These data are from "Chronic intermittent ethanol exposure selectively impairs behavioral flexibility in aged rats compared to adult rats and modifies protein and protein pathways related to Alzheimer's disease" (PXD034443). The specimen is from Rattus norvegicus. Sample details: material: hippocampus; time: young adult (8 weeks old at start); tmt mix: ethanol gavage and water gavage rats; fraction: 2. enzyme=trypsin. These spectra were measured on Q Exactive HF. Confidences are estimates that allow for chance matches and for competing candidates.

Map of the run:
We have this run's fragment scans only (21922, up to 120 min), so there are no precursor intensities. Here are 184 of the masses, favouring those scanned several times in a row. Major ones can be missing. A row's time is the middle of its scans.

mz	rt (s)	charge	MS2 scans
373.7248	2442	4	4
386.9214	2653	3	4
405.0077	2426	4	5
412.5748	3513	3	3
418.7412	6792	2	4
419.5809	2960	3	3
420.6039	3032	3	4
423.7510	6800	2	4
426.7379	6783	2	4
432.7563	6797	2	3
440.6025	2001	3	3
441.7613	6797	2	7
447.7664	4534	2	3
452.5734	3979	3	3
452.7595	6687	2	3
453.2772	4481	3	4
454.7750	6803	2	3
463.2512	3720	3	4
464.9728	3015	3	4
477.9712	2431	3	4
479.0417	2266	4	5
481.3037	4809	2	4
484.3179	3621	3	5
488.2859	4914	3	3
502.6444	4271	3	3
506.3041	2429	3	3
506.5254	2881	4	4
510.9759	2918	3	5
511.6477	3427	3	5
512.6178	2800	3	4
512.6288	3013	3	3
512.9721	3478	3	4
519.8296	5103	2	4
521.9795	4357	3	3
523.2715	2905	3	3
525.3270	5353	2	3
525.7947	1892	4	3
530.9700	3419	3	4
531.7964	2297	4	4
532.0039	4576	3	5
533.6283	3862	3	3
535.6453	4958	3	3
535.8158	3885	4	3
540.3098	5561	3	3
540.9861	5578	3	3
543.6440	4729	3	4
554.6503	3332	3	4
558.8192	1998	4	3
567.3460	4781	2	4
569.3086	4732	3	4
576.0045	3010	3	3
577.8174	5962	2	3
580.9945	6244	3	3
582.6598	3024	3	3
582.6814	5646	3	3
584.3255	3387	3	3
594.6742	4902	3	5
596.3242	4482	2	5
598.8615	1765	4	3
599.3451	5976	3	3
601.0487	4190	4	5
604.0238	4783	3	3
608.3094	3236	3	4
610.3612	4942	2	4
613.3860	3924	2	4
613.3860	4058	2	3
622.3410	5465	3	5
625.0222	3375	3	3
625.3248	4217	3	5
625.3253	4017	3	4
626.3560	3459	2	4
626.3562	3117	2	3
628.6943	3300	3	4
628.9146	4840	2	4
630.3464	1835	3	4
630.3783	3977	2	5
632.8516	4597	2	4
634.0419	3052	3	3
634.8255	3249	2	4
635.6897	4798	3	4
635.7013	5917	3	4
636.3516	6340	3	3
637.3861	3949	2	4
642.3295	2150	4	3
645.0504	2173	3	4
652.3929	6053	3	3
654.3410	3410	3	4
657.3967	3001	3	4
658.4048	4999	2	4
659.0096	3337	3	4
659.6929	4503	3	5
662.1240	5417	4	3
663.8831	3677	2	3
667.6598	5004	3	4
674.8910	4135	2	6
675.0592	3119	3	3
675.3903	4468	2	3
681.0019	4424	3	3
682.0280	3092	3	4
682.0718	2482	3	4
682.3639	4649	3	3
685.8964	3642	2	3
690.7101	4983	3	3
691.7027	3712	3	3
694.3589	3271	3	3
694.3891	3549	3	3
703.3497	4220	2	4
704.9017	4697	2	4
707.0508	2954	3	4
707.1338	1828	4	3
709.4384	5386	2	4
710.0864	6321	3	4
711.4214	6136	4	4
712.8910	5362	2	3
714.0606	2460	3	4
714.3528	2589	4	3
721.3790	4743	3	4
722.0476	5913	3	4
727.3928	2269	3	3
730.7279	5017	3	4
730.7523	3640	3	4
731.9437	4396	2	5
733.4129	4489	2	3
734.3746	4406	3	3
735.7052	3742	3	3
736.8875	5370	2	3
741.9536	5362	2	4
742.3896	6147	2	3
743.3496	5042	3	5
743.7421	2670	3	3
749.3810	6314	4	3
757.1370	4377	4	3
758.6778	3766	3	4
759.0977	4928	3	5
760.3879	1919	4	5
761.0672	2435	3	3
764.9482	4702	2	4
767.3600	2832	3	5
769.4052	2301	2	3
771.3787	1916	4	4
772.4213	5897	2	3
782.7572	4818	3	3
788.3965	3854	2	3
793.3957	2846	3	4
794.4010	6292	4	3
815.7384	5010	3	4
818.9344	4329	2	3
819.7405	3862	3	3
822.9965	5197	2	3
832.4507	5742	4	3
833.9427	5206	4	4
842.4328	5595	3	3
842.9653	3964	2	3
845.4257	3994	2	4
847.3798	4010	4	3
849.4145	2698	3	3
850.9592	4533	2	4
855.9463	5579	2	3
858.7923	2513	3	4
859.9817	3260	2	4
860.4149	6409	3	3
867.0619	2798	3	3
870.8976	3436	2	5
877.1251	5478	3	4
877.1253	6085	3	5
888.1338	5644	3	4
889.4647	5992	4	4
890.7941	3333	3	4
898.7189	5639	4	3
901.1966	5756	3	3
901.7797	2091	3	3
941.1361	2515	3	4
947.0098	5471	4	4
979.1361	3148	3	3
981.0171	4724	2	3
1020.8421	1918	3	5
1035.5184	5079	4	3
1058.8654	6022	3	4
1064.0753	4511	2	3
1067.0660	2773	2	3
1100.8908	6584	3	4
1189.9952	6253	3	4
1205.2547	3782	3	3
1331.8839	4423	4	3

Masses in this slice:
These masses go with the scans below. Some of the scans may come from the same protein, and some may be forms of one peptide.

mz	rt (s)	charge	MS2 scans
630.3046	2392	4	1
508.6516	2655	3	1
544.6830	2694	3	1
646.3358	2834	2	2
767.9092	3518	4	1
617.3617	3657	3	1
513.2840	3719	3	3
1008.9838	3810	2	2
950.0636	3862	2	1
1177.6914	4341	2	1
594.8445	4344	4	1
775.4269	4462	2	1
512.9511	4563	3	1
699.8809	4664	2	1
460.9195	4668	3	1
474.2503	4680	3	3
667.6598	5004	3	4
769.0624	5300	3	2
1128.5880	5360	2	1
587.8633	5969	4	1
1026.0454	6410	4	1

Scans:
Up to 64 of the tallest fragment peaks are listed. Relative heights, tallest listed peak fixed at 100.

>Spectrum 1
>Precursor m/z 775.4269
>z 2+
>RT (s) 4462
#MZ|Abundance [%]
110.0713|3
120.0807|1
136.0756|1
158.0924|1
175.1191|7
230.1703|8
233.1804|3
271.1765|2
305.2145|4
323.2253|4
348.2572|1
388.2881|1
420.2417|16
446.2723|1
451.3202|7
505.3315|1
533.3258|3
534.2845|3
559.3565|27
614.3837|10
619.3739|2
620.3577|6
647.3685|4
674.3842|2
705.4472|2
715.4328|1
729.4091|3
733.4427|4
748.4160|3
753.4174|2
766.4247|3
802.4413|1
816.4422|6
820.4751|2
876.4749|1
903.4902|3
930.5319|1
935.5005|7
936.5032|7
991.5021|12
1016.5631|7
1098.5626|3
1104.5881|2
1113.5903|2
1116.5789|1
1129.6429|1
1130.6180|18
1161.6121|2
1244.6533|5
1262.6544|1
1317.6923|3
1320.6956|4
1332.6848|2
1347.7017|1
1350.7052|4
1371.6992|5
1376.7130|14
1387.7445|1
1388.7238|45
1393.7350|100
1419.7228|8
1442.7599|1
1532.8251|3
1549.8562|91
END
Top hit: (+304.21)-DNLTQDLGTLR (confident)
Source protein: Glial fibrillary acidic protein (Gfap, P47819)
Explained peaks: 158.0924 [y1-NH3+] | 175.1191 [y1+] | 271.1765 [y2-NH3+] | 305.2145 [whole tag] | 420.2417 [b1+] | 446.2723 [y4+] | 534.2845 [b2+] | 559.3565 [y5+] | 619.3739 [a3+] | 647.3685 [b3+] | 674.3842 [y6+] | 748.4160 [b4+] | 766.4247 [precursor-H2O++] | 802.4413 [y7+] | 876.4749 [b5+] | 903.4902 [y8+] | 991.5021 [b6+] | 1104.5881 [b7+] | 1113.5903 [y10-NH3+] | 1130.6180 [y10+] | 1161.6121 [b8+] | 1244.6533 [b9-H2O+] | 1262.6544 [b9+] | 1549.8562 [precursor+]

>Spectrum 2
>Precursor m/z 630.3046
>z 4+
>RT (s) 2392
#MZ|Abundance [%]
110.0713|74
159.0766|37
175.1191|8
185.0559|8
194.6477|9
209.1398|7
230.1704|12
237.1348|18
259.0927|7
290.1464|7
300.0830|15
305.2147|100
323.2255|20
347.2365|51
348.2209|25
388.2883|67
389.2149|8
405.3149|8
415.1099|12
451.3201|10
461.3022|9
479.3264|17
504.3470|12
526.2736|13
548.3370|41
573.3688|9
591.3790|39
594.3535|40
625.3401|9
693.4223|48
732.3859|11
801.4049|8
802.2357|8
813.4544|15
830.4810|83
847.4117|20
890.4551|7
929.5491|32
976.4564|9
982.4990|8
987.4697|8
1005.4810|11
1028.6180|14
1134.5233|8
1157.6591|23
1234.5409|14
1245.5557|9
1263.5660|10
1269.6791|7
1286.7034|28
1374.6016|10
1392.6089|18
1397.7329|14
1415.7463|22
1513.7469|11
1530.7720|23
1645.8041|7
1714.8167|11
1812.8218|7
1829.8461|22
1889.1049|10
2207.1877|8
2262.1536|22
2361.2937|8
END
Top hit: (+304.21)-SAK(+304.21)DS(+79.97)DDEEEVVHVDR (leaning); alternatively (+304.21)-S(+79.97)AK(+304.21)DSDDEEEVVHVDR (doubtful)
The peaks do not settle the modification site.
Source protein: Syntaxin-1B (Stx1b, P61265)
Explained peaks under the best match: 110.0713 [immonium H] | 175.1191 [y1+] | 290.1464 [y2+] | 305.2147 [whole tag] | 389.2149 [y3+] | 526.2736 [y4+] | 625.3401 [y5+] | 982.4990 [y8+]

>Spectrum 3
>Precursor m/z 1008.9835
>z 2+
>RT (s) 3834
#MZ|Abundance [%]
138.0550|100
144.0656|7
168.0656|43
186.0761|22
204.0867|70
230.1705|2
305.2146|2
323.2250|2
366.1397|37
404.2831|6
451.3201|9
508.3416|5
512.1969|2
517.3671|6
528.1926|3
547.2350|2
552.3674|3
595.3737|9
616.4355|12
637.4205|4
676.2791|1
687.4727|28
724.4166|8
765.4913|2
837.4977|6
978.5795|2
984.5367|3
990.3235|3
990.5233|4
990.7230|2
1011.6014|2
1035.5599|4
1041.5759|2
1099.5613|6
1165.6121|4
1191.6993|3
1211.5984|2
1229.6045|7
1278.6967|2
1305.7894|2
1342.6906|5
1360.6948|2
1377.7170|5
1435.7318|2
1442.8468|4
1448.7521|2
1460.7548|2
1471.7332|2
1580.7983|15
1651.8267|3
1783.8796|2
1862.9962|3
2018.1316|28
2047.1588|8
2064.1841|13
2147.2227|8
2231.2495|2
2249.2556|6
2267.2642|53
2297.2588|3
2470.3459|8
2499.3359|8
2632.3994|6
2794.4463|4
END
Top hit: TTTNEELEDM(+15.99)LESGK(+304.21) (fairly confident)
Source protein: Syntaxin-1B (Stx1b, P61265)
Explained peaks: 305.2146 [whole tag] | 451.3201 [y1+] | 508.3416 [y2+] | 547.2350 [b5+] | 595.3737 [y3+] | 676.2791 [b6+] | 724.4166 [y4+] | 837.4977 [y5+] | 984.5367 [y6+] | 1035.5599 [y7-CH4SO+] | 1099.5613 [y7+]

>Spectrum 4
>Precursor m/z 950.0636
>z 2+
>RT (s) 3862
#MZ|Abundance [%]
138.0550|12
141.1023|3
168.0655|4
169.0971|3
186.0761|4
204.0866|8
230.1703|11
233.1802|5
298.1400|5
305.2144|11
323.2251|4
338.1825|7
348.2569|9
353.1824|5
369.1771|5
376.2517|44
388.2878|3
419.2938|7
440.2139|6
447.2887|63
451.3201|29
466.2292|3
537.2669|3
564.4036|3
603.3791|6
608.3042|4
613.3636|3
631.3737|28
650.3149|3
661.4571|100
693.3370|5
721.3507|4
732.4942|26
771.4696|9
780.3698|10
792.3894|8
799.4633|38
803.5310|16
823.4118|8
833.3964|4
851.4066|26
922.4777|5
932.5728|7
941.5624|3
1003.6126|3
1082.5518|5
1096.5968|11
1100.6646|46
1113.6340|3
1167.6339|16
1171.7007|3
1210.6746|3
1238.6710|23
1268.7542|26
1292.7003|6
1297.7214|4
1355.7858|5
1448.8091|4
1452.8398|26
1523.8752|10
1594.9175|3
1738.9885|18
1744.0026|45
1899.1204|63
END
Top hit: (+304.21)-AAPSPAPAEAAPLK(+304.21) (confident)
Source protein: BAG family molecular chaperone regulator 3 (Bag3, Q156J1)
Explained peaks: 141.1023 [internal-AP-CO] | 169.0971 [internal-AP] | 298.1400 [internal-PAE] | 305.2144 [whole tag] | 348.2569 [a1+] | 353.1824 [internal-APSP] | 369.1771 [internal-APAE] | 376.2517 [b1+] | 419.2938 [a2+] | 440.2139 [internal-PAEAA] | 447.2887 [b2+] | 451.3201 [y1+] | 466.2292 [internal-PAPAE] | 537.2669 [internal-PAPAEA] | 564.4036 [y2+] | 603.3791 [a4+] | 613.3636 [b4-H2O+] | 631.3737 [b4+] | 661.4571 [y3+] | 732.4942 [y4+] | 771.4696 [a6+] | 799.4633 [b6+] | 803.5310 [y5+] | 932.5728 [y6+] | 1003.6126 [y7+] | 1096.5968 [b9+] | 1100.6646 [y8+] | 1167.6339 [b10+] | 1171.7007 [y9+] | 1210.6746 [a11+] | 1238.6710 [b11+] | 1268.7542 [y10+] | 1355.7858 [y11+] | 1448.8091 [b13+] | 1452.8398 [y12+] | 1523.8752 [y13+] | 1899.1204 [precursor+]

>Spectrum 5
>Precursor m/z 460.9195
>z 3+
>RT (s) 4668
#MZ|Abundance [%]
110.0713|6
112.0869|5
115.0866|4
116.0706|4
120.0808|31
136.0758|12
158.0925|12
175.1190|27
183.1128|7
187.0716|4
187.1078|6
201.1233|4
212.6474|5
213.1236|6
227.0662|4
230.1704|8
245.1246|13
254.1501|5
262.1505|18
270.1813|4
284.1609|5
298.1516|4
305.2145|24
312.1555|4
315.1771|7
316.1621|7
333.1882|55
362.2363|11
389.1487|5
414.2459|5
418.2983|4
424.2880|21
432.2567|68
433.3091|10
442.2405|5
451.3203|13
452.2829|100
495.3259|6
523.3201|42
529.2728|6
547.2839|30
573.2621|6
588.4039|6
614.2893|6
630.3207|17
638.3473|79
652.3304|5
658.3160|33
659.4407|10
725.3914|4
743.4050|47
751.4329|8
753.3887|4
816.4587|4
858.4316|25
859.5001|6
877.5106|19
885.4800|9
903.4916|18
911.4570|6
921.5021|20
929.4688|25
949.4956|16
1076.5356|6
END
Top hit: none found

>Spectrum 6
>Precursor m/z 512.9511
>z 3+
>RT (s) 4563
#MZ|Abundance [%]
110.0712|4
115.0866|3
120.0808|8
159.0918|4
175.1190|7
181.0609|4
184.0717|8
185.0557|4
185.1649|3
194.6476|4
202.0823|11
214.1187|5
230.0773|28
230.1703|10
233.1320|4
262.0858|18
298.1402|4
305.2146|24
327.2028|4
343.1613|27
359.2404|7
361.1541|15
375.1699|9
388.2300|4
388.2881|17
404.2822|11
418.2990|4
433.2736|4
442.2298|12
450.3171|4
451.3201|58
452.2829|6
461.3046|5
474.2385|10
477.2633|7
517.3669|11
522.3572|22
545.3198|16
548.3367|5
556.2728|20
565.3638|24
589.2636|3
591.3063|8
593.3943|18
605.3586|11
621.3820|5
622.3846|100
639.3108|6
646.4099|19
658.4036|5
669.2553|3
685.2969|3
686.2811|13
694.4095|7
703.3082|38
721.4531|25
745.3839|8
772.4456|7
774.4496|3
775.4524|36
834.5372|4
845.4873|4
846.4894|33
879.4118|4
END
Top hit: NDIVNM(+15.99)LVGNK(+304.21) (confident)
Source protein: Ras-related protein Rab-18 (Rab18, Q5EB77)
Explained peaks: 202.0823 [a2+] | 214.1187 [internal-VN] | 230.0773 [b2+] | 262.0858 [internal-NM(+15.99)] | 305.2146 [whole tag] | 327.2028 [internal-IVN] | 343.1613 [b3+] | 361.1541 [internal-VNM(+15.99)] | 375.1699 [internal-NM(+15.99)L] | 442.2298 [b4+] | 451.3201 [y1+] | 474.2385 [internal-IVNM(+15.99)] | 548.3367 [y2-NH3+] | 556.2728 [b5+] | 565.3638 [y2+] | 605.3586 [y3-NH3+] | 622.3846 [y3+] | 639.3108 [b6-CH4SO+] | 685.2969 [b6-H2O+] | 686.2811 [b6-NH3+] | 703.3082 [b6+] | 721.4531 [y4+] | 834.5372 [y5+]

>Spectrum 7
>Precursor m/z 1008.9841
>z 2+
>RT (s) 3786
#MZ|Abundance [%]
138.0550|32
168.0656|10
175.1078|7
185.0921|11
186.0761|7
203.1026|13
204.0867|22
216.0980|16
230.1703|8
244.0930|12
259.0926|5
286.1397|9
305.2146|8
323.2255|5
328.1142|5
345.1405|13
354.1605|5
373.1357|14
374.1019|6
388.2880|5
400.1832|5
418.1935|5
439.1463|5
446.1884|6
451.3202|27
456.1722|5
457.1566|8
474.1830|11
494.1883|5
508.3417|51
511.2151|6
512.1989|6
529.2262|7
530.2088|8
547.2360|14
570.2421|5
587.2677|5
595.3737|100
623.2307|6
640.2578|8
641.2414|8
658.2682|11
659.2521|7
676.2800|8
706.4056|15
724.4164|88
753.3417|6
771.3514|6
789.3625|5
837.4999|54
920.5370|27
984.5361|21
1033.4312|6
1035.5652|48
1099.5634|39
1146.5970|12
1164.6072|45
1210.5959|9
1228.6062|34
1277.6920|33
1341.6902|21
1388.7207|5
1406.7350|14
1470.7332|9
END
The same precursor as scan 3. Recurring here: that scan's b6+, y1+, y2+, y3+, y4+, y5+, y6+ and y7+.
Top hit: TTTNEELEDM(+15.99)LESGK(+304.21) (confident)
Source protein: Syntaxin-1B (Stx1b, P61265)
Explained peaks: 175.1078 [a2+] | 185.0921 [b2-H2O+] | 203.1026 [b2+] | 216.0980 [internal-TN] | 244.0930 [internal-NE] | 259.0926 [internal-EE] | 286.1397 [b3-H2O+] | 305.2146 [whole tag] | 345.1405 [internal-TNE] | 373.1357 [internal-NEE] | 400.1832 [b4-H2O+] | 418.1935 [b4+] | 446.1884 [internal-TTNE] | 451.3202 [y1+] | 474.1830 [internal-TNEE] | 508.3417 [y2+] | 529.2262 [b5-H2O+] | 530.2088 [b5-NH3+] | 547.2360 [b5+] | 595.3737 [y3+] | 658.2682 [b6-H2O+] | 659.2521 [b6-NH3+] | 676.2800 [b6+] | 706.4056 [y4-H2O+] | 724.4164 [y4+] | 771.3514 [b7-H2O+] | 789.3625 [b7+] | 837.4999 [y5+] | 920.5370 [y6-CH4SO+] | 984.5361 [y6+] | 1033.4312 [b9+] | 1035.5652 [y7-CH4SO+] | 1099.5634 [y7+] | 1164.6072 [y8-CH4SO+] | 1210.5959 [y8-H2O+] | 1228.6062 [y8+] | 1277.6920 [y9-CH4SO+] | 1341.6902 [y9+] | 1406.7350 [y10-CH4SO+] | 1470.7332 [y10+]

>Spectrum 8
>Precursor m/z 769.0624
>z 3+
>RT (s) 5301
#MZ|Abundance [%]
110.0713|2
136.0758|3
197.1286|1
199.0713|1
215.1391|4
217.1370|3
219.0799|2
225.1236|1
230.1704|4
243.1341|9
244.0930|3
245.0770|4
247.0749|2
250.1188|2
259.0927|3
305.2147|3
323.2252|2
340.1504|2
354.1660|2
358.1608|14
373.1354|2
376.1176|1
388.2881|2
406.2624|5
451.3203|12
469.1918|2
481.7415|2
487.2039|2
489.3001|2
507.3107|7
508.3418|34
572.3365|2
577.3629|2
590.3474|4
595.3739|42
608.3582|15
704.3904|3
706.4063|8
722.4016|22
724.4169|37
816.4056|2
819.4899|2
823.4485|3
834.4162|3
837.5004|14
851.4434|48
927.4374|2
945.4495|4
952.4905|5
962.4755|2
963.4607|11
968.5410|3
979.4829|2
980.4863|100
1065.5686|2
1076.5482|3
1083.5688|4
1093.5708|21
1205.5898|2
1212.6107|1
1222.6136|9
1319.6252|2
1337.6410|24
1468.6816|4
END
Relative to scan 7, the neutral mass is about 288.21 Da heavier. Shared peaks include that scan's y1+, y2+, y3+, y4+ and y5+.
Top hit: (+304.21)-TTTNEELEDMLESGK(+304.21) (confident)
Source protein: Syntaxin-1B (Stx1b, P61265)
Explained peaks: 215.1391 [internal-EL-CO] | 219.0799 [internal-DM-CO] | 225.1236 [internal-EL-H2O] | 243.1341 [internal-EL] | 244.0930 [internal-NE] | 245.0770 [internal-ED] | 247.0749 [internal-DM] | 259.0927 [internal-EE] | 305.2147 [whole tag] | 340.1504 [internal-LED-H2O] | 358.1608 [internal-LED] | 373.1354 [internal-NEE] | 376.1176 [internal-EDM] | 406.2624 [b1+] | 451.3203 [y1+] | 487.2039 [internal-ELED] | 489.3001 [b2-H2O+] | 507.3107 [b2+] | 508.3418 [y2+] | 577.3629 [y3-H2O+] | 590.3474 [b3-H2O+] | 595.3739 [y3+] | 608.3582 [b3+] | 704.3904 [b4-H2O+] | 706.4063 [y4-H2O+] | 722.4016 [b4+] | 724.4169 [y4+] | 819.4899 [y5-H2O+] | 823.4485 [a5+] | 834.4162 [b5-NH3+] | 837.5004 [y5+] | 851.4434 [b5+] | 952.4905 [a6+] | 962.4755 [b6-H2O+] | 963.4607 [b6-NH3+] | 968.5410 [y6+] | 980.4863 [b6+] | 1065.5686 [a7+] | 1076.5482 [b7-NH3+] | 1083.5688 [y7+] | 1093.5708 [b7+] | 1205.5898 [b8-NH3+] | 1212.6107 [y8+] | 1222.6136 [b8+] | 1319.6252 [b9-H2O+] | 1337.6410 [b9+] | 1468.6816 [b10+]

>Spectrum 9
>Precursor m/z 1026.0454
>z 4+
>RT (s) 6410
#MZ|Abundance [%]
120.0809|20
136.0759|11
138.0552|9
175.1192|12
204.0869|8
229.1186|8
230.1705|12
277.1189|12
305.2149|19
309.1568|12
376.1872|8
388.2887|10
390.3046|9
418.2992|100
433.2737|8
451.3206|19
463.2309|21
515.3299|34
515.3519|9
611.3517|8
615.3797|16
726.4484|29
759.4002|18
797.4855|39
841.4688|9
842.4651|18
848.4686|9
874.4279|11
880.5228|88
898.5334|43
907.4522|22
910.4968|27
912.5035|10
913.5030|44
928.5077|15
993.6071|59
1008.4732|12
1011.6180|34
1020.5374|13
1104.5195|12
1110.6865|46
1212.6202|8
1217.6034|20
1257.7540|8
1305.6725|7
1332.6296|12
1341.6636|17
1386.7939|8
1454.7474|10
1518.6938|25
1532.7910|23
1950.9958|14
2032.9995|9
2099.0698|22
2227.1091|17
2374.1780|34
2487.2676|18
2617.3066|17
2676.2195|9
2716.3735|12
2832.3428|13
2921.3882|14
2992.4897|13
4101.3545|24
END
Top hit: (+304.21)-IPPNATLVFEVELFEFK(+304.21)GEDLTEDEDGGIIR (confident)
Source protein: Peptidyl-prolyl cis-trans isomerase FKBP4 (Fkbp4, Q9QVC8)
Explained peaks: 120.0809 [immonium F] | 175.1192 [y1+] | 229.1186 [internal-EV] | 277.1189 [internal-FE] | 305.2149 [whole tag] | 309.1568 [internal-PPN] | 376.1872 [internal-VFE] | 390.3046 [a1+] | 418.2992 [b1+] | 515.3299 [y5+] | 515.3519 [b2+] | 726.4484 [b4+] | 759.4002 [y7+] | 797.4855 [b5+] | 874.4279 [y8+] | 880.5228 [b6-H2O+] | 898.5334 [b6+] | 993.6071 [b7-H2O+] | 1011.6180 [b7+] | 1104.5195 [y10+] | 1110.6865 [b8+] | 1217.6034 [y11+] | 1257.7540 [b9+] | 1332.6296 [y12+] | 1386.7939 [b10+] | 1518.6938 [y14+] | 1950.9958 [y15+] | 2227.1091 [y17+] | 2374.1780 [y18+] | 2487.2676 [y19+]

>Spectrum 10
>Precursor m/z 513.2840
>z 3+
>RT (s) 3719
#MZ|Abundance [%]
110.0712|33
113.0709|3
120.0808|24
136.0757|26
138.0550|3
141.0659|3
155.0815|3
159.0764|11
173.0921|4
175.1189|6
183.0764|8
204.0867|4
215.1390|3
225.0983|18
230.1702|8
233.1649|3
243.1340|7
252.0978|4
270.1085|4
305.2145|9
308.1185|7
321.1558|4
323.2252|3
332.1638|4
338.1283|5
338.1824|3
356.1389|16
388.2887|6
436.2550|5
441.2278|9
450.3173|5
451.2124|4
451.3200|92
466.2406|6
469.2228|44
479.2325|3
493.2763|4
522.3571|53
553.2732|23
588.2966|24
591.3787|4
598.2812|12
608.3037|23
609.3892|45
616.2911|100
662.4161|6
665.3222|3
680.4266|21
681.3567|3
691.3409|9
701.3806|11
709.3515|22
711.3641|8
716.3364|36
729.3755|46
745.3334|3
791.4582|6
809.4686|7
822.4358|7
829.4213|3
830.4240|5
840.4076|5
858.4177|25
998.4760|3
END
Top hit: HSMLFIEASAK(+304.21) (confident)
Source protein: Ras-related protein Rab-18 (Rab18, Q5EB77)
Explained peaks: 110.0712 [immonium H] | 120.0808 [immonium F] | 141.0659 [internal-AS-H2O] | 159.0764 [internal-AS] | 215.1390 [internal-IE-CO] | 225.0983 [b2+] | 243.1340 [internal-IE] | 305.2145 [whole tag] | 332.1638 [internal-SML] | 338.1283 [b3-H2O+] | 356.1389 [b3+] | 441.2278 [a4+] | 451.2124 [b4-H2O+] | 451.3200 [y1+] | 469.2228 [b4+] | 479.2325 [internal-SMLF] | 522.3571 [y2+] | 588.2966 [a5+] | 591.3787 [y3-H2O+] | 598.2812 [b5-H2O+] | 609.3892 [y3+] | 616.2911 [b5+] | 662.4161 [y4-H2O+] | 680.4266 [y4+] | 701.3806 [a6+] | 711.3641 [b6-H2O+] | 729.3755 [b6+] | 791.4582 [y5-H2O+] | 809.4686 [y5+] | 830.4240 [a7+] | 840.4076 [b7-H2O+] | 858.4177 [b7+] | 998.4760 [b9-H2O+]

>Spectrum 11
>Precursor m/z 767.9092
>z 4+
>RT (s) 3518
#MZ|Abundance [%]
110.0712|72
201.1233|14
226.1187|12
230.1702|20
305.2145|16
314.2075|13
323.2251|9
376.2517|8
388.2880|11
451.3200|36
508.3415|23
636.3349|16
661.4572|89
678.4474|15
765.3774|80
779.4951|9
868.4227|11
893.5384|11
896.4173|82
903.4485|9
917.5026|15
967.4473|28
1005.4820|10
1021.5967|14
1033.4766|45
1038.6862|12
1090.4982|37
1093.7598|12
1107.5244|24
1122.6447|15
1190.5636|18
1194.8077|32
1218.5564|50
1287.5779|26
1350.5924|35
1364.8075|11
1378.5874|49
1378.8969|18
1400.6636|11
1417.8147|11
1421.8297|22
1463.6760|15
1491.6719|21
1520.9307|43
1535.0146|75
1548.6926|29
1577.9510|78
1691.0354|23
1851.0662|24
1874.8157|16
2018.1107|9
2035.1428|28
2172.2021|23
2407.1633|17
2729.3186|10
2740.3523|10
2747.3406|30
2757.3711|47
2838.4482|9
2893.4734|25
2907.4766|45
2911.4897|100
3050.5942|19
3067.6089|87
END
Top hit: (+304.21)-AMEEMHGQC(+57.02)LGPNDTK(+304.21)PIK(+304.21) (confident)
Source protein: RNA-binding protein 45 (Rbm45, Q8CFD1)
Explained peaks: 110.0712 [immonium H] | 305.2145 [whole tag] | 376.2517 [b1+] | 451.3200 [y1+] | 636.3349 [b3+] | 661.4572 [y3+] | 765.3774 [b4+] | 868.4227 [a5+] | 896.4173 [b5+] | 1005.4820 [a6+] | 1033.4766 [b6+] | 1090.4982 [b7+] | 1093.7598 [y4+] | 1190.5636 [a8+] | 1194.8077 [y5+] | 1218.5564 [b8+] | 1350.5924 [a9+] | 1378.5874 [b9+] | 1463.6760 [a10+] | 1491.6719 [b10+] | 1520.9307 [y8+] | 1548.6926 [b11+] | 1577.9510 [y9+] | 1691.0354 [y10+] | 1851.0662 [y11+] | 1874.8157 [b14+]

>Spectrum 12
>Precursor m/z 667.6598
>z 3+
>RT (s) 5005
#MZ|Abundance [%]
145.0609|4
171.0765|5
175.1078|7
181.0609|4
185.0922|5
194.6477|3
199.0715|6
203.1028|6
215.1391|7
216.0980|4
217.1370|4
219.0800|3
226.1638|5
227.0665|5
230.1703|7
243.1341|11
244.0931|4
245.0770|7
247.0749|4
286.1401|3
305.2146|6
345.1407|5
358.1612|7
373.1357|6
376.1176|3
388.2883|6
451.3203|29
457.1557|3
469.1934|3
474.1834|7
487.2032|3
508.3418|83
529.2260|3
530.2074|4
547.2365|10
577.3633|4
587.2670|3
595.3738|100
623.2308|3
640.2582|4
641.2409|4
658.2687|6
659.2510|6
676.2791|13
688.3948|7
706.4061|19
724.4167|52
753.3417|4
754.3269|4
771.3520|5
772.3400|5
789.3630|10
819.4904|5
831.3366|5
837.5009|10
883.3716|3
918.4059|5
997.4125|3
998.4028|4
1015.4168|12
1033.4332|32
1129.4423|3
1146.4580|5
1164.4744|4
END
Compared with scan 8, the neutral mass is about 304.21 Da lighter. The peaks in common include scan 8's y1+, y2+, y3+, y4+ and y5+. Moved by the same mass: that scan's b2+ to 203.1028, b5+ to 547.2365, b6+ to 676.2791, b7+ to 789.3630, b8+ to 918.4059.
Top hit: TTTNEELEDMLESGK(+304.21) (confident)
Source protein: Syntaxin-1B (Stx1b, P61265)
Explained peaks: 145.0609 [internal-SG] | 175.1078 [a2+] | 185.0922 [b2-H2O+] | 203.1028 [b2+] | 215.1391 [internal-EL-CO] | 216.0980 [internal-TN] | 219.0800 [internal-DM-CO] | 226.1638 [y1++] | 227.0665 [internal-ED-H2O] | 243.1341 [internal-EL] | 244.0931 [internal-NE] | 245.0770 [internal-ED] | 247.0749 [internal-DM] | 286.1401 [b3-H2O+] | 305.2146 [whole tag] | 345.1407 [internal-TNE] | 358.1612 [internal-LED] | 373.1357 [internal-NEE] | 376.1176 [internal-EDM] | 451.3203 [y1+] | 474.1834 [internal-TNEE] | 487.2032 [internal-ELED] | 508.3418 [y2+] | 529.2260 [b5-H2O+] | 530.2074 [b5-NH3+] | 547.2365 [b5+] | 577.3633 [y3-H2O+] | 595.3738 [y3+] | 658.2687 [b6-H2O+] | 659.2510 [b6-NH3+] | 676.2791 [b6+] | 706.4061 [y4-H2O+] | 724.4167 [y4+] | 771.3520 [b7-H2O+] | 772.3400 [b7-NH3+] | 789.3630 [b7+] | 819.4904 [y5-H2O+] | 837.5009 [y5+] | 918.4059 [b8+] | 1015.4168 [b9-H2O+] | 1033.4332 [b9+] | 1146.4580 [b10-H2O+] | 1164.4744 [b10+]

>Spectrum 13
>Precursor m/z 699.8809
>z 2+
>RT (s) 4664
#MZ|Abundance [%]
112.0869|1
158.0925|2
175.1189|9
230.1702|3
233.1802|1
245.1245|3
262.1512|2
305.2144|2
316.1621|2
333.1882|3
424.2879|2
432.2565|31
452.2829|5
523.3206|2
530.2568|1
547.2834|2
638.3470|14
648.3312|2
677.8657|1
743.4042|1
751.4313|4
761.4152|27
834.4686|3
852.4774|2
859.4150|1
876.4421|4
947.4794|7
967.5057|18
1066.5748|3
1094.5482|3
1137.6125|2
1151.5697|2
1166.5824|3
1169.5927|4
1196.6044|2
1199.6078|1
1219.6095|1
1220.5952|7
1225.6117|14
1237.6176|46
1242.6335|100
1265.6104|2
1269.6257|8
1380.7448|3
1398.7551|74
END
Top hit: (+304.21)-FADLTDVASR (confident)
Source protein: Glial fibrillary acidic protein (Gfap, P47819)
Explained peaks: 112.0869 [immonium R-NH3] | 158.0925 [y1-NH3+] | 175.1189 [y1+] | 245.1245 [y2-NH3+] | 262.1512 [y2+] | 305.2144 [whole tag] | 316.1621 [y3-NH3+] | 333.1882 [y3+] | 424.2879 [a1+] | 432.2565 [y4+] | 452.2829 [b1+] | 523.3206 [b2+] | 530.2568 [y5-NH3+] | 547.2834 [y5+] | 638.3470 [b3+] | 648.3312 [y6+] | 743.4042 [y7-H2O+] | 751.4313 [b4+] | 761.4152 [y7+] | 834.4686 [b5-H2O+] | 852.4774 [b5+] | 859.4150 [y8-NH3+] | 876.4421 [y8+] | 947.4794 [y9+] | 967.5057 [b6+] | 1066.5748 [b7+] | 1137.6125 [b8+] | 1398.7551 [precursor+]

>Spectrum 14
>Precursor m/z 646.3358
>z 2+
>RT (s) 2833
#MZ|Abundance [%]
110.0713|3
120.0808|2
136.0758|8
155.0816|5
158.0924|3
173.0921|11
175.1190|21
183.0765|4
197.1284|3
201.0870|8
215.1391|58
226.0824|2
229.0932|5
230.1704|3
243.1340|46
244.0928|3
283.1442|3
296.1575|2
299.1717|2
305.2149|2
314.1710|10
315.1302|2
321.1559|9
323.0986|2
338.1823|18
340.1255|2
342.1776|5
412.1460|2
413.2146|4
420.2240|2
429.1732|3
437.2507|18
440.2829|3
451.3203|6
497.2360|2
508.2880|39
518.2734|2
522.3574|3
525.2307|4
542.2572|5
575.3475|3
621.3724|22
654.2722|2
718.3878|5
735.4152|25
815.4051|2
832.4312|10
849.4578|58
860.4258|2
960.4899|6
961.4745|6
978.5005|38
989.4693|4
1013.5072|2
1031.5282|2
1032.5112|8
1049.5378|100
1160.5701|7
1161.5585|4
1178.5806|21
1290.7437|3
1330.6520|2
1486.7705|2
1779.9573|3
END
Top hit: LEAENNLAVYR (confident)
Source protein: Glial fibrillary acidic protein (Gfap, P47819)
Explained peaks: 136.0758 [immonium Y] | 158.0924 [y1-NH3+] | 173.0921 [internal-EA-CO] | 175.1190 [y1+] | 183.0765 [internal-EA-H2O] | 201.0870 [internal-EA] | 215.1391 [a2+] | 226.0824 [internal-EN-H2O] | 229.0932 [internal-NN] | 243.1340 [b2+] | 244.0928 [internal-EN] | 296.1575 [b3-H2O+] | 299.1717 [internal-NLA] | 314.1710 [b3+] | 315.1302 [internal-AEN] | 321.1559 [y2-NH3+] | 338.1823 [y2+] | 342.1776 [internal-NNL] | 413.2146 [internal-NNLA] | 420.2240 [y3-NH3+] | 429.1732 [internal-AENN] | 437.2507 [y3+] | 508.2880 [y4+] | 621.3724 [y5+] | 654.2722 [b6-NH3+] | 718.3878 [y6-NH3+] | 735.4152 [y6+] | 832.4312 [y7-NH3+] | 849.4578 [y7+] | 960.4899 [y8-H2O+] | 961.4745 [y8-NH3+] | 978.5005 [y8+] | 1031.5282 [y9-H2O+] | 1032.5112 [y9-NH3+] | 1049.5378 [y9+] | 1160.5701 [y10-H2O+] | 1161.5585 [y10-NH3+] | 1178.5806 [y10+]

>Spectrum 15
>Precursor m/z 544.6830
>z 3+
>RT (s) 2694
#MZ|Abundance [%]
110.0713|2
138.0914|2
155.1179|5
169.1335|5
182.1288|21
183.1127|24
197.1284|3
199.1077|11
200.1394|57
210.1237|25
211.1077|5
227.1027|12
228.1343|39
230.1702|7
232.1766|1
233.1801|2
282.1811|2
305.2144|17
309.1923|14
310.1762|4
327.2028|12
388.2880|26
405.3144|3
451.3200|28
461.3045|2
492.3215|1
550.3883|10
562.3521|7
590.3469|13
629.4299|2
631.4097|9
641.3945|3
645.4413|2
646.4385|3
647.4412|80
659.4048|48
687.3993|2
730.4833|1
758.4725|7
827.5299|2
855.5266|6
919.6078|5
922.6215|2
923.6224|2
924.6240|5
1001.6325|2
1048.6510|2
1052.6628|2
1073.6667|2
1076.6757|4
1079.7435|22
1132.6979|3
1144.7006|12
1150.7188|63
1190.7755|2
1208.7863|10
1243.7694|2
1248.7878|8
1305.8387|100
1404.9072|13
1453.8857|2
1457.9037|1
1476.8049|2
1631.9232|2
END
Top hit: QVVPEK(+304.21)PVK(+304.21) (confident)
Source protein: Activated RNA polymerase II transcriptional coactivator p15 (Sub1, Q63396)
Explained peaks: 169.1335 [internal-VP-CO] | 197.1284 [internal-VP] | 199.1077 [internal-PE-CO] | 200.1394 [a2+] | 210.1237 [b2-H2O+] | 211.1077 [b2-NH3+] | 227.1027 [internal-PE] | 228.1343 [b2+] | 305.2144 [whole tag] | 309.1923 [b3-H2O+] | 310.1762 [b3-NH3+] | 327.2028 [b3+] | 451.3200 [y1+] | 550.3883 [y2+] | 562.3521 [internal-EK(+304.21)] | 629.4299 [y3-H2O+] | 641.3945 [internal-PEK(+304.21)-H2O] | 647.4412 [y3+] | 659.4048 [internal-PEK(+304.21)] | 758.4725 [internal-VPEK(+304.21)] | 855.5266 [internal-PEK(+304.21)PV] | 1079.7435 [y4+] | 1190.7755 [y5-H2O+] | 1208.7863 [y5+] | 1305.8387 [y6+] | 1404.9072 [y7+]

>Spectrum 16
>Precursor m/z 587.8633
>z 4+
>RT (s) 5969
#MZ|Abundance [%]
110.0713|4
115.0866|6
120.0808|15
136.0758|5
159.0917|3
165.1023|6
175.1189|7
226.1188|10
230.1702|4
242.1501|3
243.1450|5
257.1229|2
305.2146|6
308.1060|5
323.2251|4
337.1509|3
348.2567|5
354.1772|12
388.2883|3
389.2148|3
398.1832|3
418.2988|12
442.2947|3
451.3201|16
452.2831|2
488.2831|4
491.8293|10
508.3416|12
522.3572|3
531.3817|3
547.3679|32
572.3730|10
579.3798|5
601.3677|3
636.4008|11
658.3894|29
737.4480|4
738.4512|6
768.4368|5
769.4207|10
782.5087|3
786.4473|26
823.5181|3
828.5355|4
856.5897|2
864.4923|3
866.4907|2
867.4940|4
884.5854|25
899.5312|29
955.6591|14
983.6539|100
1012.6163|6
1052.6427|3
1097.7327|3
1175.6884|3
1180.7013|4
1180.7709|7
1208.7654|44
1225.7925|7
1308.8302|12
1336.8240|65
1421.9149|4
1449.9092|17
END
Top hit: (+304.21)-FK(+304.21)VPQQILQGLVDVR (confident)
Source protein: Monoacylglycerol lipase ABHD6 (Abhd6, Q5XI64)
Explained peaks: 120.0808 [immonium F] | 175.1189 [y1+] | 226.1188 [internal-PQ] | 242.1501 [internal-QI] | 257.1229 [internal-QQ] | 305.2146 [whole tag] | 354.1772 [internal-PQQ] | 389.2148 [y3+] | 452.2831 [b1+] | 488.2831 [y4+] | 601.3677 [y5+] | 658.3894 [y6+] | 768.4368 [y7-H2O+] | 769.4207 [y7-NH3+] | 786.4473 [y7+] | 856.5897 [a2+] | 884.5854 [b2+] | 899.5312 [y8+] | 955.6591 [a3+] | 983.6539 [b3+] | 1012.6163 [y9+] | 1180.7709 [a5+] | 1208.7654 [b5+] | 1308.8302 [a6+] | 1336.8240 [b6+] | 1421.9149 [a7+] | 1449.9092 [b7+]

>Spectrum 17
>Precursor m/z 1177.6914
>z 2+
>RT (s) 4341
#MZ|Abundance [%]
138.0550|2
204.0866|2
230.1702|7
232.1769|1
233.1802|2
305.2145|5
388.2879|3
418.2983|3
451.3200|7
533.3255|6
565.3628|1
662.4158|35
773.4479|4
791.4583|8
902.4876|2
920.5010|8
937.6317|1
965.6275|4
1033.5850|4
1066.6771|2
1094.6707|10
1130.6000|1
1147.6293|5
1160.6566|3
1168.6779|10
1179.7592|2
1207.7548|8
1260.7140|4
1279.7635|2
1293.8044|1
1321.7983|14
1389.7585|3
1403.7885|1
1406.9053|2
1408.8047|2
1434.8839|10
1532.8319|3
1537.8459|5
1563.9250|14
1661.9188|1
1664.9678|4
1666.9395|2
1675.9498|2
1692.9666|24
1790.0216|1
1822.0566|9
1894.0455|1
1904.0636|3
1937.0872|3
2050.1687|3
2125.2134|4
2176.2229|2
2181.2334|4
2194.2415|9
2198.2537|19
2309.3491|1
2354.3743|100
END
Top hit: (+304.21)-LDK(+304.21)ELNIEEPNK(+304.21) (confident)
Source protein: Microtubule-associated protein (Map4, A0A8I5ZRQ1)
Explained peaks: 305.2145 [whole tag] | 418.2983 [b1+] | 451.3200 [y1+] | 533.3255 [b2+] | 565.3628 [y2+] | 662.4158 [y3+] | 773.4479 [y4-H2O+] | 791.4583 [y4+] | 902.4876 [y5-H2O+] | 920.5010 [y5+] | 937.6317 [a3+] | 965.6275 [b3+] | 1033.5850 [y6+] | 1066.6771 [a4+] | 1094.6707 [b4+] | 1130.6000 [y7-NH3+] | 1147.6293 [y7+] | 1168.6779 [precursor-H2O++] | 1179.7592 [a5+] | 1207.7548 [b5+] | 1260.7140 [y8+] | 1293.8044 [a6+] | 1321.7983 [b6+] | 1389.7585 [y9+] | 1434.8839 [b7+] | 1563.9250 [b8+] | 1664.9678 [a9+] | 1675.9498 [b9-NH3+] | 1692.9666 [b9+] | 1790.0216 [b10+] | 1822.0566 [y10+] | 1904.0636 [b11+] | 1937.0872 [y11+] | 2354.3743 [precursor+]

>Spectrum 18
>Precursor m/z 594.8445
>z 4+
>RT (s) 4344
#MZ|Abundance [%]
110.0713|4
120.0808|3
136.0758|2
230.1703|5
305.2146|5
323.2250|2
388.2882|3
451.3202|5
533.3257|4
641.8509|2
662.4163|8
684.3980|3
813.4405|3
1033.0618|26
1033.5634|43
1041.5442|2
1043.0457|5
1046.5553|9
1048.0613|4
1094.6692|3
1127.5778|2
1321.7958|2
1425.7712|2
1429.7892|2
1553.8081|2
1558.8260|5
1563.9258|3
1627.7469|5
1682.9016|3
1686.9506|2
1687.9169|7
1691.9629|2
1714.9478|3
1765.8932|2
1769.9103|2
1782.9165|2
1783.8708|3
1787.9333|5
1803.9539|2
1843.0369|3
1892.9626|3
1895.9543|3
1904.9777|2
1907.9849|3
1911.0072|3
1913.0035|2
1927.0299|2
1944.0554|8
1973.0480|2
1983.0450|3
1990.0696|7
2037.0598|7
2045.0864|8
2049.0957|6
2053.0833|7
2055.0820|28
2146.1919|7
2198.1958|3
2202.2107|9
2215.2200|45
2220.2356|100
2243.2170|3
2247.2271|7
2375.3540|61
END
Top hit: (+304.21)-LDK(+304.21)ELNIEEPNK(+304.21) with a sodium ion in place of a proton (+21.982 Da) (unlocalised) (tentative)
Source protein: Microtubule-associated protein (Map4, A0A8I5ZRQ1), if the peptide is right
Explained peaks: 305.2146 [whole tag] | 451.3202 [y1+] | 533.3257 [b2+] | 641.8509 [y8++] | 662.4163 [y3+] | 813.4405 [y4+] | 1094.6692 [b4+] | 1321.7958 [b6+] | 1563.9258 [b8+] | 1686.9506 [a9+] | 1714.9478 [b9+]

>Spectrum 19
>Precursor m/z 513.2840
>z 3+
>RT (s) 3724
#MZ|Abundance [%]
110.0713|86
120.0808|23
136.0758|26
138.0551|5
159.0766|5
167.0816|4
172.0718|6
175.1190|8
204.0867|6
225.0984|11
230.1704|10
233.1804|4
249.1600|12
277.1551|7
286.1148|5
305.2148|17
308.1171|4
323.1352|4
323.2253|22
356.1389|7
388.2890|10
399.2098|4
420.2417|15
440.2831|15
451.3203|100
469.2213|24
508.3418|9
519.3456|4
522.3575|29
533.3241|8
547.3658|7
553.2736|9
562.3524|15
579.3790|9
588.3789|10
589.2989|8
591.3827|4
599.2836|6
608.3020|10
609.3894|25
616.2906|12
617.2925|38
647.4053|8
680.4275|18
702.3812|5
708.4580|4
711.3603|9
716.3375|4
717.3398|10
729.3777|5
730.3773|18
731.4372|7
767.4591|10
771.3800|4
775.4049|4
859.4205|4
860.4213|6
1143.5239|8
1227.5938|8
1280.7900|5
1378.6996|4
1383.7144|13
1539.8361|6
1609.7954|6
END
The same precursor as scan 10 and at about the same time. Shared peaks include that scan's b3+, b4+, b5+, b6+, y1+, y2+, y3+ and y4+.
Top hit: HSMLFIEASAK(+304.21) (confident)
Source protein: Ras-related protein Rab-18 (Rab18, Q5EB77)
Explained peaks: 110.0713 [immonium H] | 120.0808 [immonium F] | 159.0766 [internal-AS] | 225.0984 [b2+] | 305.2148 [whole tag] | 356.1389 [b3+] | 451.3203 [y1+] | 469.2213 [b4+] | 522.3575 [y2+] | 591.3827 [y3-H2O+] | 609.3894 [y3+] | 616.2906 [b5+] | 680.4275 [y4+] | 711.3603 [b6-H2O+] | 729.3777 [b6+]

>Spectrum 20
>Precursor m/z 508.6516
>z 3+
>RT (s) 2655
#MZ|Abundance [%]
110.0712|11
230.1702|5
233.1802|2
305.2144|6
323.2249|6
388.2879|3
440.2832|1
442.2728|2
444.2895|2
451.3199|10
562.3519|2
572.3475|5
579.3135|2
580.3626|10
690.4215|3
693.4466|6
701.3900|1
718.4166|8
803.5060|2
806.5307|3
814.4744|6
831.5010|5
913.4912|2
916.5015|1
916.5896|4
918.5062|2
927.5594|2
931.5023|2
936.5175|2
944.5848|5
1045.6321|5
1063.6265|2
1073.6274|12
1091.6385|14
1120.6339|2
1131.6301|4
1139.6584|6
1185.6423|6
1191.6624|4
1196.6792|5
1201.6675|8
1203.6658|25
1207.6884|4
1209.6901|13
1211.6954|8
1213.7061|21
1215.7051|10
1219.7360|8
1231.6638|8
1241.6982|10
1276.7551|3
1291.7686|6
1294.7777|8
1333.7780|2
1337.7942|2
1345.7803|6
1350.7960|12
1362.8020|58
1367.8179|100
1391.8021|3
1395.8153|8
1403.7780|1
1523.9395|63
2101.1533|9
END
Top hit: (+304.21)-RQELLEK(+304.21) (confident)
Source protein: Dynein heavy chain domain 1 (Dnhd1, A0A096MJU2)
Explained peaks: 305.2144 [whole tag] | 451.3199 [y1+] | 562.3519 [y2-H2O+] | 572.3475 [b2-NH3+] | 580.3626 [y2+] | 690.4215 [a3+] | 693.4466 [y3+] | 701.3900 [b3-NH3+] | 718.4166 [b3+] | 803.5060 [a4+] | 806.5307 [y4+] | 814.4744 [b4-NH3+] | 831.5010 [b4+] | 916.5896 [a5+] | 927.5594 [b5-NH3+] | 944.5848 [b5+] | 1045.6321 [a6+] | 1063.6265 [y6+] | 1073.6274 [b6+] | 1523.9395 [precursor+]

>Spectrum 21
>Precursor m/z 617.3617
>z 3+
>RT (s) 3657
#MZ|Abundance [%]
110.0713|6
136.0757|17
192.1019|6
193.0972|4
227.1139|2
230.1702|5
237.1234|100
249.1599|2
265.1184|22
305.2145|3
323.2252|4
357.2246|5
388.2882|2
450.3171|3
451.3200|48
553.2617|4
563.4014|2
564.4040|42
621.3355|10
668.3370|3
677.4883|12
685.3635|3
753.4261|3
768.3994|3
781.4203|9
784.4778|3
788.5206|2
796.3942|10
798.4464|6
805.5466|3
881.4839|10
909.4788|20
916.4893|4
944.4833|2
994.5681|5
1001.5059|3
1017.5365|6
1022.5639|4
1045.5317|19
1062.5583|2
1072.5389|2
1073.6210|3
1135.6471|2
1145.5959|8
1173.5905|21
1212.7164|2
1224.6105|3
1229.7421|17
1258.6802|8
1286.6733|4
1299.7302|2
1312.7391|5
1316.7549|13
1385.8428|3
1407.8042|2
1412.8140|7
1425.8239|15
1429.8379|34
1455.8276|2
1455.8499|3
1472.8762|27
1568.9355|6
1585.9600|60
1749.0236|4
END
Top hit: TYLSRPPTEQLLK(+304.21) (confident)
Source protein: Misshapen-like kinase 1 (Mink1, F1LP90)
Explained peaks: 136.0757 [immonium Y] | 237.1234 [a2+] | 265.1184 [b2+] | 305.2145 [whole tag] | 357.2246 [internal-LSR] | 451.3200 [y1+] | 553.2617 [internal-PPTEQ] | 564.4040 [y2+] | 621.3355 [b5+] | 677.4883 [y3+] | 784.4778 [y11-H2O++] | 788.5206 [y4-NH3+] | 805.5466 [y4+] | 916.4893 [b8+] | 1017.5365 [a9+] | 1045.5317 [b9+] | 1145.5959 [a10+] | 1173.5905 [b10+] | 1212.7164 [y8-NH3+] | 1229.7421 [y8+] | 1258.6802 [a11+] | 1286.6733 [b11+] | 1385.8428 [y9+] | 1455.8499 [y10-NH3+] | 1472.8762 [y10+] | 1568.9355 [y11-NH3+] | 1585.9600 [y11+] | 1749.0236 [y12+]

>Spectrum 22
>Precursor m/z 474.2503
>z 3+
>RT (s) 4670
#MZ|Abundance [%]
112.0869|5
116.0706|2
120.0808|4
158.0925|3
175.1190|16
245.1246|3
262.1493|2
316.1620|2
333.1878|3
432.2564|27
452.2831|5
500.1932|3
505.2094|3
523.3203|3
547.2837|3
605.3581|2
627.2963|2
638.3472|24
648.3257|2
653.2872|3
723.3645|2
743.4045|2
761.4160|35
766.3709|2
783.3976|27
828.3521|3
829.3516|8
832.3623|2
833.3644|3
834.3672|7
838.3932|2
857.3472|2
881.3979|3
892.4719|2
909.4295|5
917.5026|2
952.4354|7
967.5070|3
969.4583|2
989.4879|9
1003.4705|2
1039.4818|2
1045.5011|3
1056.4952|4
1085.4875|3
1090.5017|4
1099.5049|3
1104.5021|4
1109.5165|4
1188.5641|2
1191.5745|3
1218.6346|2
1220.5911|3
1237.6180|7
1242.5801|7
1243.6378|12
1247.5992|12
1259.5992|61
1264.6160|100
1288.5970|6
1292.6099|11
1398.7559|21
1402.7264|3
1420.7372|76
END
Compared with scan 13, this peptide measures about 21.98 Da heavier. Recurring here: scan 13's b2+, y1+, y2+, y3+, y4+, y5+, y6+ and y7+. Moved by the same mass: scan 13's b6+ to 989.4879, y9+ to 969.4583.
Top hit: (+304.21)-FADLTDVASR and a sodium ion in place of a proton (+21.982 Da), position not fixed by the fragments (fairly confident)
Source protein: Glial fibrillary acidic protein (Gfap, P47819)
Explained peaks: 112.0869 [immonium R-NH3] | 120.0808 [immonium F] | 158.0925 [y1-NH3+] | 175.1190 [y1+] | 245.1246 [y2-NH3+] | 262.1493 [y2+] | 316.1620 [y3-NH3+] | 333.1878 [y3+] | 432.2564 [y4+] | 452.2831 [b1+] | 523.3203 [b2+] | 547.2837 [y5+] | 648.3257 [y6+] | 743.4045 [y7-H2O+] | 761.4160 [y7+] | 881.3979 [y8-NH3+] | 952.4354 [y9-NH3+] | 969.4583 [y9+] | 989.4879 [b6+] | 1420.7372 [precursor+]

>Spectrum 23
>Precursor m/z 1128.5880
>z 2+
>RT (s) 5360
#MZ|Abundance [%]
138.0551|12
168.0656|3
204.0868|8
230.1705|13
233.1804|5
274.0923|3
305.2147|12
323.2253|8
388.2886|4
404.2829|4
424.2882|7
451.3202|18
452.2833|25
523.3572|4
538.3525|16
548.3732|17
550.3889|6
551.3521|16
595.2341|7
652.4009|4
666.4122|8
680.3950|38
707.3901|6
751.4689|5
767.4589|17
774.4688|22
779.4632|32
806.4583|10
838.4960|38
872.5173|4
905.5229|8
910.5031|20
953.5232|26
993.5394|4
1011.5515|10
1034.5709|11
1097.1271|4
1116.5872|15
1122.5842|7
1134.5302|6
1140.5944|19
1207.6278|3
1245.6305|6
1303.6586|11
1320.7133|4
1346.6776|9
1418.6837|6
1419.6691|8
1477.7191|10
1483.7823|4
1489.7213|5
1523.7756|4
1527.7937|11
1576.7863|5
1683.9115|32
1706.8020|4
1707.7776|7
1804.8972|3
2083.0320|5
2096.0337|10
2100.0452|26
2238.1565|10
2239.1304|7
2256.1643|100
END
Top hit: (+304.21)-FVEVMTEYN(+0.98)ATQSK(+304.21) (confident)
Source protein: Syntaxin-1B (Stx1b, P61265)
Explained peaks: 305.2147 [whole tag] | 424.2882 [a1+] | 451.3202 [y1+] | 452.2833 [b1+] | 523.3572 [a2+] | 538.3525 [y2+] | 551.3521 [b2+] | 652.4009 [a3+] | 666.4122 [y3+] | 680.3950 [b3+] | 751.4689 [a4+] | 767.4589 [y4+] | 779.4632 [b4+] | 838.4960 [y5+] | 910.5031 [b5+] | 953.5232 [y6+] | 993.5394 [b6-H2O+] | 1011.5515 [b6+] | 1116.5872 [y7+] | 1122.5842 [b7-H2O+] | 1140.5944 [b7+] | 1245.6305 [y8+] | 1303.6586 [b8+] | 1346.6776 [y9+] | 1418.6837 [b9+] | 1477.7191 [y10+] | 1489.7213 [b10+] | 1576.7863 [y11+] | 1804.8972 [y13+] | 2256.1643 [precursor+]

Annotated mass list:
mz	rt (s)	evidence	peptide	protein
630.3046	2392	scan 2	(+304.21)-SAK(+304.21)DS(+79.97)DDEEEVVHVDR (site uncertain)	Stx1b
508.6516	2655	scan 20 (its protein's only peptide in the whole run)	(+304.21)-RQELLEK(+304.21)	Dnhd1 (rests on one peptide)
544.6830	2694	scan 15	QVVPEK(+304.21)PVK(+304.21)	Sub1
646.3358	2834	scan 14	LEAENNLAVYR	Gfap
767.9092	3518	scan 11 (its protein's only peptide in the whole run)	(+304.21)-AMEEMHGQC(+57.02)LGPNDTK(+304.21)PIK(+304.21)	Rbm45 (rests on one peptide)
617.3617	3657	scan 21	TYLSRPPTEQLLK(+304.21)	Mink1
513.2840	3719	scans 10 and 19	HSMLFIEASAK(+304.21)	Rab18
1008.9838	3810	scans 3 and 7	TTTNEELEDM(+15.99)LESGK(+304.21)	Stx1b
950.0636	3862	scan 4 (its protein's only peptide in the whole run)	(+304.21)-AAPSPAPAEAAPLK(+304.21)	Bag3 (rests on one peptide)
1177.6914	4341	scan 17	(+304.21)-LDK(+304.21)ELNIEEPNK(+304.21)	Map4
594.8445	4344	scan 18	(+304.21)-LDK(+304.21)ELNIEEPNK(+304.21) with a sodium ion in place of a proton (+21.982 Da); the site is not settled (only a guess)	Map4, if the peptide is right
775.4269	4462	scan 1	(+304.21)-DNLTQDLGTLR	Gfap
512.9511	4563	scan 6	NDIVNM(+15.99)LVGNK(+304.21)	Rab18
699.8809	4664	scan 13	(+304.21)-FADLTDVASR	Gfap
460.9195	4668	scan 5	no label	-
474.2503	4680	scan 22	(+304.21)-FADLTDVASR, carrying a sodium ion in place of a proton (+21.982 Da) at an undetermined site	Gfap
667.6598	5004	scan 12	TTTNEELEDMLESGK(+304.21)	Stx1b
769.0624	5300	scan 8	(+304.21)-TTTNEELEDMLESGK(+304.21)	Stx1b
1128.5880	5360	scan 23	(+304.21)-FVEVMTEYN(+0.98)ATQSK(+304.21)	Stx1b
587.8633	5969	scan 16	(+304.21)-FK(+304.21)VPQQILQGLVDVR	Abhd6
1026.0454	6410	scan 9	(+304.21)-IPPNATLVFEVELFEFK(+304.21)GEDLTEDEDGGIIR	Fkbp4

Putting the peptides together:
- Scans 1, 13, 14 and 22: 3 peptides of Glial fibrillary acidic protein (Gfap, P47819). These scans cover residues 140-150, 161-171 and 259-268 of its 430 residues.
- Scans 2, 3, 7, 8, 12 and 23: 3 peptides of Syntaxin-1B (Stx1b, P61265). These scans cover residues 10-25, 126-139 and 158-172 of its 288 residues.
- Scans 6, 10 and 19: 2 peptides of Ras-related protein Rab-18 (Rab18, Q5EB77). These scans cover residues 113-123 and 143-153 of its 206 residues.